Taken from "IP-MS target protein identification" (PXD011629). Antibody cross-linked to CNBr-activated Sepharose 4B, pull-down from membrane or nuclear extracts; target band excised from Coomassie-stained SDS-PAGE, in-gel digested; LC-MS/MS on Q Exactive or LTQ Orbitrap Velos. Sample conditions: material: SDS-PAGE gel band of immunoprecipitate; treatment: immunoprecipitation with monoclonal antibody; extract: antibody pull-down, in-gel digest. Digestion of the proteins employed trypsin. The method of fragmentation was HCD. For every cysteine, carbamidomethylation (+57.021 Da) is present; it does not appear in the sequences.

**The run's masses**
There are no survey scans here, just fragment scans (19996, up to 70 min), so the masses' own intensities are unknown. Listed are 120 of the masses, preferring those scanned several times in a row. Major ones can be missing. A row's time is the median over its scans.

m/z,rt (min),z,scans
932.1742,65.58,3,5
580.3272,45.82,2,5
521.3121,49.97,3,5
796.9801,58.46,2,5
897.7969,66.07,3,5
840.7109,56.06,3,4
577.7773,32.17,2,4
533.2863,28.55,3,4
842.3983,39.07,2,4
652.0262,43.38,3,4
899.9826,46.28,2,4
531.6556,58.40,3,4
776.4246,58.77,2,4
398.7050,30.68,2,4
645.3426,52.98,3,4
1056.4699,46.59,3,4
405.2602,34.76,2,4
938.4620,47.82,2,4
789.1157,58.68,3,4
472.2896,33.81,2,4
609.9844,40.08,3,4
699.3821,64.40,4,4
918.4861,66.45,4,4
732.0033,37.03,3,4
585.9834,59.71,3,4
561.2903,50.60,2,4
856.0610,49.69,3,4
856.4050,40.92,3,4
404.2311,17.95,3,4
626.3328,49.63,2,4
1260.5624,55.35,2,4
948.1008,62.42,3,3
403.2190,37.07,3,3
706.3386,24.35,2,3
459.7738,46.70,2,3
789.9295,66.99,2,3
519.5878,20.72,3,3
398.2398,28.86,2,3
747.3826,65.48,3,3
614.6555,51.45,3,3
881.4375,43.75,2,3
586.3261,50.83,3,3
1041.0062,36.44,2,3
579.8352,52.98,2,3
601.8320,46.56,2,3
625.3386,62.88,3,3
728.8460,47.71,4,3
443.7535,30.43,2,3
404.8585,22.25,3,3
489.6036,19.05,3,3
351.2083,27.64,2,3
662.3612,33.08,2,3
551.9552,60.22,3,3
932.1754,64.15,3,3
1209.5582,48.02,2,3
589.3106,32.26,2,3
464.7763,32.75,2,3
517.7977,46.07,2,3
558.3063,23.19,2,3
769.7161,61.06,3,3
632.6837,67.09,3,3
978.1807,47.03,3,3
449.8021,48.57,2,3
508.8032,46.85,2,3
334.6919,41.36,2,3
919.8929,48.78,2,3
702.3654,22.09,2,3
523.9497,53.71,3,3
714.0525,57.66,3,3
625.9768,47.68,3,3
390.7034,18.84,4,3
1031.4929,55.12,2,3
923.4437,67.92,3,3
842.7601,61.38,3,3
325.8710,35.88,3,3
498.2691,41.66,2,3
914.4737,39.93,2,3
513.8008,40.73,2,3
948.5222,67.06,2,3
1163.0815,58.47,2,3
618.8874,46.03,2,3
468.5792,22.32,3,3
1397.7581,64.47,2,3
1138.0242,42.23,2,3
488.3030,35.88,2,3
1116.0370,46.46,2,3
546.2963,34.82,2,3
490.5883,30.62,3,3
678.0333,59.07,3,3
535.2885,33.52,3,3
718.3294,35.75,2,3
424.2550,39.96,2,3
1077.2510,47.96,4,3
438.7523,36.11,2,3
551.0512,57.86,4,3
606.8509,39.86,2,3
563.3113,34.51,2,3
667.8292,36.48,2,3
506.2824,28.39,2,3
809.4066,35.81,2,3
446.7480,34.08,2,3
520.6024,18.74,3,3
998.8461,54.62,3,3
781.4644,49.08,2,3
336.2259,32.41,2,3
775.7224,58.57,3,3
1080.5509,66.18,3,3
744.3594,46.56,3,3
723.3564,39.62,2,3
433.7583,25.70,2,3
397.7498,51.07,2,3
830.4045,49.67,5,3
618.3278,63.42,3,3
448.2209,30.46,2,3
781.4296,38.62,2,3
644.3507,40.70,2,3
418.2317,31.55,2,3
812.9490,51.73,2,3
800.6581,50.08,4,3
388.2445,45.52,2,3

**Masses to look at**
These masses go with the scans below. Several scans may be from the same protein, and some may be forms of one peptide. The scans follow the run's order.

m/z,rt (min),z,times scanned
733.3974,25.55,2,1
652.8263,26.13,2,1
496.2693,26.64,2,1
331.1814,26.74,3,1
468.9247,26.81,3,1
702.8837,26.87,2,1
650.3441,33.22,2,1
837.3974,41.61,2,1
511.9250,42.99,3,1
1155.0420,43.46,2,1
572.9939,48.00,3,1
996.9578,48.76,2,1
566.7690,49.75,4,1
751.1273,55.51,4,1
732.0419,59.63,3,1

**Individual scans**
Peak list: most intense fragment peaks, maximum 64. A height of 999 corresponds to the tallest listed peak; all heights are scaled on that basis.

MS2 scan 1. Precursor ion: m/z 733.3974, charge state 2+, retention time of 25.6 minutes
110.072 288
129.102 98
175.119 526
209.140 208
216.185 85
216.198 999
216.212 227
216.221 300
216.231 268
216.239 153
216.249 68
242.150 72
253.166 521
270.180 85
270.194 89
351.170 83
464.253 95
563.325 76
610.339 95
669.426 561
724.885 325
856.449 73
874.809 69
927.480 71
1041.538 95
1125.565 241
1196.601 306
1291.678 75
Putative IDs:
1. LRAPTSTEANHIR	very high
Identified fragments: 110.072: imm H; 175.119: y1; 253.166: b2-NH3; 270.194: b2; 464.253: b9²⁺; 610.339: y5; 724.885: precursor-NH3²⁺; 856.449: b8; 927.480: b9; 1041.538: b10; 1125.565: y10; 1196.601: y11; 1291.678: b12

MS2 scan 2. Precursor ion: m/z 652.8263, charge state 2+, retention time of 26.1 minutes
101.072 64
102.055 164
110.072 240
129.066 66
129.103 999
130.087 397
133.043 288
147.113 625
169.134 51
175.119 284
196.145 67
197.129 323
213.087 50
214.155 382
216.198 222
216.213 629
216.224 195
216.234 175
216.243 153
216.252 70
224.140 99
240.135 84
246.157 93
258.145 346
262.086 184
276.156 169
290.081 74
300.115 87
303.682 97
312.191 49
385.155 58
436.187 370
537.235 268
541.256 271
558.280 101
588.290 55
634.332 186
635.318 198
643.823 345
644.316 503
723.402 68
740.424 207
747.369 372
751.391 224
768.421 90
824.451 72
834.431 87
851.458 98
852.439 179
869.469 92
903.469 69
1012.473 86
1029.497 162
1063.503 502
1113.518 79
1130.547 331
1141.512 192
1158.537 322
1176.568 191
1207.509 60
Putative IDs:
1. QLCRPLTCEK	very high
Identified fragments: 101.072: a1; 102.055: imm E; 129.103: y1-H2O; 130.087: y1-NH3; 133.043: imm C(cam); 147.113: y1; 214.155: a2; 224.140: b2-H2O; 258.145: y2-H2O; 262.086: internal TC; 276.156: y2; 290.081: internal CE; 312.191: internal PLT; 385.155: b3-NH3; 436.187: y3; 537.235: y4; 541.256: b4-NH3; 558.280: b4; 643.823: precursor-H2O²⁺; 644.316: precursor-NH3²⁺; 740.424: a6; 747.369: y6; 751.391: b6-NH3; 768.421: b6; 851.458: b7-H2O; 852.439: b7-NH3; 869.469: b7; 903.469: y7; 1012.473: b8-NH3; 1029.497: b8; 1063.503: y8; 1130.547: a9; 1141.512: b9-NH3; 1158.537: b9

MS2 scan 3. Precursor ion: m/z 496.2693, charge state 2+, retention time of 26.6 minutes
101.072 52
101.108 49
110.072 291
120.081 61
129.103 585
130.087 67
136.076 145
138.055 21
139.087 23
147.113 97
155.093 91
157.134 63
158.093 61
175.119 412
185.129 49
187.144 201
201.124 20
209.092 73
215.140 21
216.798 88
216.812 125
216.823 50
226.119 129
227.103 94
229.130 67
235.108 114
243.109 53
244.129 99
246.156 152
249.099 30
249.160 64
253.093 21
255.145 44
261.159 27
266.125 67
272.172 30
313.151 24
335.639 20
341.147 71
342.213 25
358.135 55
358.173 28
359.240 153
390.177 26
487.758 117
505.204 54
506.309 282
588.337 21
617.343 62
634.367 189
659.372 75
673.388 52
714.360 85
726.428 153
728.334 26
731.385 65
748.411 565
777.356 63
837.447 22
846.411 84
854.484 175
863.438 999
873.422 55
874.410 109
Putative IDs:
1. KDNQFLAR	very high
Identified fragments: 101.072: imm Q; 101.108: a1; 120.081: imm F; 157.134: internal LA-CO; 158.093: y1-NH3; 175.119: y1; 185.129: internal LA; 226.119: b2-H2O; 227.103: b2-NH3; 229.130: y2-NH3; 235.108: b4-NH3²⁺; 243.109: internal NQ; 244.129: b2; 246.156: y2; 261.159: internal FL; 341.147: b3-NH3; 342.213: y3-NH3; 358.135: internal DNQ; 358.173: b3; 359.240: y3; 390.177: internal NQF; 487.758: precursor-NH3²⁺; 505.204: internal DNQF; 506.309: y4; 617.343: y5-NH3; 634.367: y5; 731.385: y6-NH3; 748.411: y6; 846.411: y7-NH3; 863.438: y7

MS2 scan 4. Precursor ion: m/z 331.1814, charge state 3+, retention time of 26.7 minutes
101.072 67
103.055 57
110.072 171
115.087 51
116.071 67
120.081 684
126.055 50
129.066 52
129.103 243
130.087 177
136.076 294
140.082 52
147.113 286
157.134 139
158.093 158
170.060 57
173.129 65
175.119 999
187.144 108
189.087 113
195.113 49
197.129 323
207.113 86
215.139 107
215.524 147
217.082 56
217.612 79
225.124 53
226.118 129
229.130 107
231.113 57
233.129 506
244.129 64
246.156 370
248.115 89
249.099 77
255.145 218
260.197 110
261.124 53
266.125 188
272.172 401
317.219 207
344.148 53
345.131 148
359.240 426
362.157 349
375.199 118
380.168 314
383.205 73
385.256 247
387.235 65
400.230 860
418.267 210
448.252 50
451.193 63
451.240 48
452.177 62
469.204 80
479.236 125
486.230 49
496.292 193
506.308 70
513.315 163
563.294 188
Same neutral mass as scan 3, in a different charge state and at about the same time. Shared peaks include scan 3's b2, y1, y2, y3 and y4.
Putative IDs:
1. KDNQFLAR	very high
Identified fragments: 101.072: imm Q; 120.081: imm F; 158.093: y1-NH3; 175.119: y1; 226.118: b2-H2O; 229.130: y2-NH3; 244.129: b2; 246.156: y2; 359.240: y3; 469.204: b4-NH3; 486.230: b4; 506.308: y4

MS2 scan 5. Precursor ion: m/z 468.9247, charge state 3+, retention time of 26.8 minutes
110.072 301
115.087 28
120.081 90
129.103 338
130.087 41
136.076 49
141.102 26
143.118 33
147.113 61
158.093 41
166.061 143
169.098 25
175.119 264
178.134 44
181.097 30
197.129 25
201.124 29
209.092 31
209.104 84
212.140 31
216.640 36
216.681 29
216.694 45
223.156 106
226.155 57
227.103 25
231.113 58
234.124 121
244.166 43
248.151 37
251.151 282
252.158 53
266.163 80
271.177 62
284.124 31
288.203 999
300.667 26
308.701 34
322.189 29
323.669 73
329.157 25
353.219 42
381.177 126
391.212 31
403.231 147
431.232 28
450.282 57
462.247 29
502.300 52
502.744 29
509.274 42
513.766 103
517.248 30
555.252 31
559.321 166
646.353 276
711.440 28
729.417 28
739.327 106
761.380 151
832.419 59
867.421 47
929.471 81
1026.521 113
Putative IDs:
1. LHKPPADSGVDLR	very high
Identified fragments: 110.072: imm H; 141.102: internal PA-CO; 158.093: y1-NH3; 169.098: internal PA; 175.119: y1; 223.156: a2; 226.155: internal KP; 251.151: b2; 266.163: internal HK; 271.177: y2-NH3; 284.124: internal PAD; 288.203: y2; 381.177: internal PPAD; 403.231: y3; 431.232: y12³⁺; 502.300: y4; 513.766: y10²⁺; 559.321: y5; 646.353: y6; 761.380: y7; 832.419: y8; 929.471: y9; 1026.521: y10

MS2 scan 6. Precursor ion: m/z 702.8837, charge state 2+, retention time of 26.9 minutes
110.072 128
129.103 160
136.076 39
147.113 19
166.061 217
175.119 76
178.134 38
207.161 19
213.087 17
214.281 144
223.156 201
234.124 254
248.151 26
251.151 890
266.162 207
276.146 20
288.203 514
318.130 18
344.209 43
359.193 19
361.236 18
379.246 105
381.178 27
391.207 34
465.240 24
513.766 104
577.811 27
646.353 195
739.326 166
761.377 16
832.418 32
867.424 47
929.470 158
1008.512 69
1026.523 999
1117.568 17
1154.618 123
Same neutral mass as scan 5, in a different charge state and at about the same time. Recurring here: scan 5's y1, y2, y6, y7, y8, y9, y10 and y10²⁺.
Putative IDs:
1. LHKPPADSGVDLR	very high
Identified fragments: 110.072: imm H; 175.119: y1; 223.156: a2; 251.151: b2; 266.162: internal HK; 288.203: y2; 361.236: b3-H2O; 379.246: b3; 381.178: internal PPAD; 465.240: y9²⁺; 513.766: y10²⁺; 577.811: y11²⁺; 646.353: y6; 761.377: y7; 832.418: y8; 929.470: y9; 1008.512: y10-H2O; 1026.523: y10; 1117.568: b11; 1154.618: y11

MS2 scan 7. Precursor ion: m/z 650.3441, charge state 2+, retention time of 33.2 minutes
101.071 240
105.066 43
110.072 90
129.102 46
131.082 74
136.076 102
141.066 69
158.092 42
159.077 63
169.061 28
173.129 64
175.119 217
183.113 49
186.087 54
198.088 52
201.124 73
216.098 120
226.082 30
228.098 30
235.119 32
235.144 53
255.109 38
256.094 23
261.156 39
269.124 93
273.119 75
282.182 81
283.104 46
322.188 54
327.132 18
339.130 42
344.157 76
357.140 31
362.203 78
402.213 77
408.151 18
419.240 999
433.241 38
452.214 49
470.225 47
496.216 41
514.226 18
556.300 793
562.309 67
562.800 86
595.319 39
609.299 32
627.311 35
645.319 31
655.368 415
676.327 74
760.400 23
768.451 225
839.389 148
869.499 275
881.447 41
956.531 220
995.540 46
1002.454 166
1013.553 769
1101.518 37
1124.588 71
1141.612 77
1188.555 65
Putative IDs:
1. ASQGSTLVHPFR	very high
Identified fragments: 101.071: imm Q; 110.072: imm H; 131.082: a2; 141.066: b2-H2O; 158.092: y1-NH3; 159.077: b2; 175.119: y1; 186.087: internal QG; 198.088: internal SQ-H2O; 216.098: internal SQ; 235.119: internal HP; 255.109: internal SQG-H2O; 269.124: b3-H2O; 273.119: internal SQG; 322.188: y2; 327.132: b4-NH3; 344.157: b4; 402.213: y3-NH3; 419.240: y3; 514.226: b6-H2O; 556.300: y4; 562.309: y10-H2O²⁺; 562.800: y10-NH3²⁺; 627.311: b7-H2O; 645.319: b7; 655.368: y5; 768.451: y6; 869.499: y7; 881.447: b9; 956.531: y8; 995.540: y9-H2O; 1013.553: y9; 1124.588: y10-NH3; 1141.612: y10

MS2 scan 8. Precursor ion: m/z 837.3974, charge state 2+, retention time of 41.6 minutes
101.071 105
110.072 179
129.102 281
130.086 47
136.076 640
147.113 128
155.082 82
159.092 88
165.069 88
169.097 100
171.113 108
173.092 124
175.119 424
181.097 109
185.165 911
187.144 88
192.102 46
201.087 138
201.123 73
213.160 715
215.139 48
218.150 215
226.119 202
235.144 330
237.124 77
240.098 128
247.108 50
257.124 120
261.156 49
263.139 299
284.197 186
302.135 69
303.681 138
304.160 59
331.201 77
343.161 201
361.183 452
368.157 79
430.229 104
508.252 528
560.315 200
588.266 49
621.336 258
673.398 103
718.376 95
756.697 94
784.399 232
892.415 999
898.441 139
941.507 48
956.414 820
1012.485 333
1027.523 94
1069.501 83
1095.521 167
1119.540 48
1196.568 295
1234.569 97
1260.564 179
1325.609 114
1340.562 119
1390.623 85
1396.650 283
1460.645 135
Putative IDs:
1. IVAETM[+15.9949]NNYLFGER selected as M+1	high
Identified fragments: 136.076: imm Y; 171.113: internal VA; 173.092: internal AE-CO; 175.119: y1; 185.165: a2; 201.087: internal AE; 213.160: b2; 284.197: b3; 302.135: internal AET; 304.160: y2; 361.183: y3; 508.252: y4; 621.336: y5; 784.399: y6; 898.441: y7; 1012.485: y8; 1095.521: y9-CH4SO; 1196.568: y10-CH4SO; 1260.564: y10; 1325.609: y11-CH4SO; 1396.650: y12-CH4SO; 1460.645: y12

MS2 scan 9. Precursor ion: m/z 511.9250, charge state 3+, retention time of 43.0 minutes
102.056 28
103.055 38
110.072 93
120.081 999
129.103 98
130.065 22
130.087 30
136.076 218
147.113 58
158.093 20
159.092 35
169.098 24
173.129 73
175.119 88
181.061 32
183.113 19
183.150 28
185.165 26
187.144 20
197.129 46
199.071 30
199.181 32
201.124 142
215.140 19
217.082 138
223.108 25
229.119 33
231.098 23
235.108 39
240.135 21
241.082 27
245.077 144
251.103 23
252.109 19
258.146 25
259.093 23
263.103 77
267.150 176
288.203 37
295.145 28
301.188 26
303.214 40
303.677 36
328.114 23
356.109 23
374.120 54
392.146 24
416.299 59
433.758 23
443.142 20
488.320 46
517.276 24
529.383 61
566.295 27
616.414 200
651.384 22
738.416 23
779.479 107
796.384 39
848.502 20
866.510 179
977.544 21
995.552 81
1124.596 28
Putative IDs:
1. FFDEESYSLLRK	very high
Identified fragments: 102.056: imm E; 120.081: imm F; 129.103: y1-H2O; 130.087: y1-NH3; 136.076: imm Y; 147.113: y1; 173.129: internal SL-CO; 183.113: internal SL-H2O; 199.071: internal ES-H2O; 201.124: internal SL; 217.082: internal ES; 223.108: internal SY-CO; 231.098: internal EE-CO; 235.108: internal FD-CO; 241.082: internal EE-H2O; 245.077: internal DE; 251.103: internal SY; 259.093: internal EE; 263.103: internal FD; 267.150: a2; 295.145: b2; 303.214: y2; 356.109: internal DEE-H2O; 374.120: internal DEE; 392.146: internal FDE; 416.299: y3; 433.758: y7²⁺; 529.383: y4; 616.414: y5; 779.479: y6; 848.502: y7-H2O; 866.510: y7; 977.544: y8-H2O; 995.552: y8; 1124.596: y9

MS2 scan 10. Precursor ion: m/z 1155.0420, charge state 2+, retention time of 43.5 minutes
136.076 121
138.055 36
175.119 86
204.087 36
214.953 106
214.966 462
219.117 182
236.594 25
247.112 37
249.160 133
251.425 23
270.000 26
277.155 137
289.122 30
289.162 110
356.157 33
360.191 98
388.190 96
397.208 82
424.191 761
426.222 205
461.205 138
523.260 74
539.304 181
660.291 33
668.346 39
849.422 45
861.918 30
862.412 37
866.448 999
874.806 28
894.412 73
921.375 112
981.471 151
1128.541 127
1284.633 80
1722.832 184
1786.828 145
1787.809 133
Putative IDs:
1. YIM[+15.9949]VPSGNM[+15.9949]GVFDPTEIHNR	very high
Identified fragments: 136.076: imm Y; 175.119: y1; 219.117: internal M[+15.9949]V-CO; 247.112: internal M[+15.9949]V; 249.160: a2; 277.155: b2; 289.162: y2; 356.157: internal PSGN; 360.191: b3-CH4SO; 424.191: b3; 426.222: y3; 461.205: internal FDPT; 523.260: b4; 539.304: y4; 668.346: y5; 849.422: y7-NH3; 866.448: y7; 981.471: y8; 1128.541: y9; 1284.633: y11; 1786.828: y16

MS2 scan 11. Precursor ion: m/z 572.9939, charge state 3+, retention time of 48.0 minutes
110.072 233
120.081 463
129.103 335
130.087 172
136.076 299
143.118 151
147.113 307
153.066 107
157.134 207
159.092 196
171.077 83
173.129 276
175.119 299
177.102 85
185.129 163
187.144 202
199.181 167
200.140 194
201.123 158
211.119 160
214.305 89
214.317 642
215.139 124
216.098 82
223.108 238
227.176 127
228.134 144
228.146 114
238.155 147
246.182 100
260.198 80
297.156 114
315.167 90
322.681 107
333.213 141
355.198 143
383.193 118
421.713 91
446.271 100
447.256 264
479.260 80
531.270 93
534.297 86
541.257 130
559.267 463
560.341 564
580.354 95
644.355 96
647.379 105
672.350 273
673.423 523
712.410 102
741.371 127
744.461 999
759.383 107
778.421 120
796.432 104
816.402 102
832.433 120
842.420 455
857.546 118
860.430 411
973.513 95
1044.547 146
Putative IDs:
1. ARPM[+15.9949]SLSTIAILNSVK	very high
Identified fragments: 129.103: y1-H2O; 130.087: y1-NH3; 147.113: y1; 157.134: internal IA-CO; 173.129: internal SL-CO; 185.129: internal IA; 187.144: internal TI-CO; 199.181: internal IL-CO; 200.140: internal LN-CO; 201.123: internal SL; 211.119: b2-NH3; 215.139: internal TI; 227.176: internal IL; 228.134: internal LN; 228.146: b2; 246.182: y2; 297.156: internal LNS-H2O; 315.167: internal LNS; 333.213: y3; 421.713: b8-H2O²⁺; 447.256: y4; 531.270: a5; 541.257: b5-H2O; 559.267: b5; 560.341: y5; 644.355: a6; 672.350: b6; 673.423: y6; 741.371: b7-H2O; 744.461: y7; 759.383: b7; 796.432: b8-CH4SO; 832.433: a8; 842.420: b8-H2O; 857.546: y8; 860.430: b8; 973.513: b9; 1044.547: b10

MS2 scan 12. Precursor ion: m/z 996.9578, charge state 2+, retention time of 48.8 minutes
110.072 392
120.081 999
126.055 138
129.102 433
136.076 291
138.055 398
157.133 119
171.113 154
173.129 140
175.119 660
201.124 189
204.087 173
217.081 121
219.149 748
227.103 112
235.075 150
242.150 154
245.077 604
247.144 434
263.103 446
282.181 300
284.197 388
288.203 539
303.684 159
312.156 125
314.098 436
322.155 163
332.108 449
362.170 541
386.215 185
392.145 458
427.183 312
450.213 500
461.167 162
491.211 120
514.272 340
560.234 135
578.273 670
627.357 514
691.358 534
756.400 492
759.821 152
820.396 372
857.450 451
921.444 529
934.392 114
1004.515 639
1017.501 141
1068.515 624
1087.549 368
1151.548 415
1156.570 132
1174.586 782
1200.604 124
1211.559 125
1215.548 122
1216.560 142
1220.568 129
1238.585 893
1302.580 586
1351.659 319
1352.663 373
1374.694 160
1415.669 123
Putative IDs:
1. VFDESLSM[+15.9949]FTELQQM[+15.9949]R	very high
Identified fragments: 120.081: imm F; 175.119: y1; 219.149: a2; 247.144: b2; 314.098: internal DES-H2O; 322.155: y2; 332.108: internal DES; 362.170: b3; 386.215: y3-CH4SO; 392.145: internal FDE; 450.213: y3; 491.211: b4; 514.272: y4-CH4SO; 560.234: b5-H2O; 578.273: y4; 627.357: y5-CH4SO; 691.358: y5; 756.400: y6-CH4SO; 820.396: y6; 857.450: y7-CH4SO; 921.444: y7; 1004.515: y8-CH4SO; 1068.515: y8; 1151.548: y9-CH4SO; 1215.548: y9; 1216.560: y9 M+1; 1238.585: y10-CH4SO; 1351.659: y11-CH4SO; 1352.663: y11-CH4SO M+1; 1415.669: y11

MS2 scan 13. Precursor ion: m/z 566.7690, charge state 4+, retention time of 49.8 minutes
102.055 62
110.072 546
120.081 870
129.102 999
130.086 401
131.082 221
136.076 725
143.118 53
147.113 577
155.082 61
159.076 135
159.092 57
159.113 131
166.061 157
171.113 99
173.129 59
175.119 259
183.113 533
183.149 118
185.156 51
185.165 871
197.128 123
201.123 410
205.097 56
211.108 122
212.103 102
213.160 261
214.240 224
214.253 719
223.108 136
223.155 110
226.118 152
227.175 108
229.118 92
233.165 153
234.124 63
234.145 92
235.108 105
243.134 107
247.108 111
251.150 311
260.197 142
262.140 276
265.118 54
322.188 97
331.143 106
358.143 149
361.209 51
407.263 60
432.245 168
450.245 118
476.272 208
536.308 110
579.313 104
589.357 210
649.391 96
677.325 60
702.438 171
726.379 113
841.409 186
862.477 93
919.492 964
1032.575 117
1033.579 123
Putative IDs:
1. EVM[+15.9949]QDYRDELKDFFAVDK	high
Identified fragments: 102.055: a1; 120.081: imm F; 129.102: y1-H2O; 130.086: y1-NH3; 136.076: imm Y; 147.113: y1; 201.123: a2; 211.108: b2-H2O; 229.118: b2; 262.140: y2; 358.143: b3-H2O; 361.209: y3; 432.245: y4; 579.313: y5; 726.379: y6; 841.409: y7

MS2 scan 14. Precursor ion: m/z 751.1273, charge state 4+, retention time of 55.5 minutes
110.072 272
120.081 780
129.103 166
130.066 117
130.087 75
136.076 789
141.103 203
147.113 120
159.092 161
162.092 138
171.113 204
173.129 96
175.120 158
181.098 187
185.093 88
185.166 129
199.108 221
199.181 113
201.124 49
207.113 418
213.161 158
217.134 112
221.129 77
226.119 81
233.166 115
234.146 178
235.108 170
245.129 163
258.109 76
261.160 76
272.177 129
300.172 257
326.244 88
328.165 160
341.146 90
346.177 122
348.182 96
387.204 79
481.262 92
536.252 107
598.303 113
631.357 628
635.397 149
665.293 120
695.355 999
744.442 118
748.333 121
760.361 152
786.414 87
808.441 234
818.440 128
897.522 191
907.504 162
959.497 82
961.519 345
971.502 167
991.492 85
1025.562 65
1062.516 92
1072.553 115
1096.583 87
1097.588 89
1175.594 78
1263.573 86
Putative IDs:
1. FSPTFINNVISHTGTEHSAPAWM[+15.9949]LLSK	low
Identified fragments: 110.072: imm H; 120.081: imm F; 129.103: y1-H2O; 130.087: y1-NH3; 147.113: y1; 159.092: imm W; 207.113: a2; 234.146: y2; 235.108: b2; 328.165: internal PTF-H2O; 346.177: internal PTF; 481.262: y8²⁺; 897.522: y8-CH4SO; 959.497: y18-CH4SO²⁺; 961.519: y8; 991.492: y18²⁺
Likely also present: IWSEPFYQETYLPYM[+15.9949]IR, charge 3, m/z 751.36; its peaks: 175.120: y1; 300.172: b2; 387.204: b3; 598.303: y4; 695.355: y5; 808.441: y6; 971.502: y7; 1072.553: y8

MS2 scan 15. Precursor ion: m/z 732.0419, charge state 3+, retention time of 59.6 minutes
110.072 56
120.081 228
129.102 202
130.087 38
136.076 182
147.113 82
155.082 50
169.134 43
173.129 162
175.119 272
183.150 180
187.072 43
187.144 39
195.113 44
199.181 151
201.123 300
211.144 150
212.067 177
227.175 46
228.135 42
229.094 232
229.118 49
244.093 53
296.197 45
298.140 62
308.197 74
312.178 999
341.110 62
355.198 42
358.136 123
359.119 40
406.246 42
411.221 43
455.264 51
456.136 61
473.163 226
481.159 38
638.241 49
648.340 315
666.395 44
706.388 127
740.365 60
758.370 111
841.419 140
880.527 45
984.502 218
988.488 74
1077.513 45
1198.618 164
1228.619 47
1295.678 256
Putative IDs:
1. NNEDISIIPPLFTVS[+27.9949]VDHR	moderate
Identified fragments: 110.072: imm H; 120.081: imm F; 173.129: internal IS-CO; 175.119: y1; 183.150: internal IP-CO; 195.113: internal PP; 199.181: internal II-CO; 201.123: internal IS; 211.144: internal IP; 212.067: b2-NH3; 227.175: internal II; 229.094: b2; 229.118: internal DI; 244.093: internal NE; 308.197: internal IPP; 312.178: y2; 341.110: b3-NH3; 358.136: b3; 359.119: internal NED; 455.264: internal PPLF; 456.136: b4-NH3; 473.163: b4; 648.340: y11²⁺; 740.365: y6; 841.419: y7; 988.488: y8; 1198.618: y10; 1295.678: y11

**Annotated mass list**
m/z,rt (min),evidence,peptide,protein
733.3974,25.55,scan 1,LRAPTSTEANHIR,NOP14
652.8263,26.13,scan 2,QLCRPLTCEK,NOP14
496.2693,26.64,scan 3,KDNQFLAR,NOP14
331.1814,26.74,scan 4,KDNQFLAR,NOP14
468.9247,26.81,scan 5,LHKPPADSGVDLR,SLC16A3
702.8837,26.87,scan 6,LHKPPADSGVDLR,SLC16A3
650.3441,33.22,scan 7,ASQGSTLVHPFR,NOP14
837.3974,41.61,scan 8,IVAETM[+15.9949]NNYLFGER selected as M+1,-
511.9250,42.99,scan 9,FFDEESYSLLRK,SSR4
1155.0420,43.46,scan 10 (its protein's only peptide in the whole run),YIM[+15.9949]VPSGNM[+15.9949]GVFDPTEIHNR,CNIH4 (rests on one peptide)
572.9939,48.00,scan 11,ARPM[+15.9949]SLSTIAILNSVK,NCAPD3
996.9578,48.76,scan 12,VFDESLSM[+15.9949]FTELQQM[+15.9949]R,PPWD1
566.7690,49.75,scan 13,EVM[+15.9949]QDYRDELKDFFAVDK,NCAPD3
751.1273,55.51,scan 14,FSPTFINNVISHTGTEHSAPAWM[+15.9949]LLSK (uncertain),"NCAPD3, if the peptide is right"
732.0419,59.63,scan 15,NNEDISIIPPLFTVS[+27.9949]VDHR (uncertain),"SSR4, if the peptide is right"

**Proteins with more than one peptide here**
- Scans 1, 2, 3, 4 and 7: 4 peptides of Nucleolar protein 14 (NOP14, P78316, Homo sapiens). These scans cover residues 628-639, 672-684, 748-757 and 809-816 of its 857 residues.
- Scans 11 and 13: 2 peptides of Condensin-2 complex subunit D3 (NCAPD3, P42695, Homo sapiens). These scans cover residues 1229-1246 and 1344-1359 of its 1498 residues. Scan 14 may belong here too.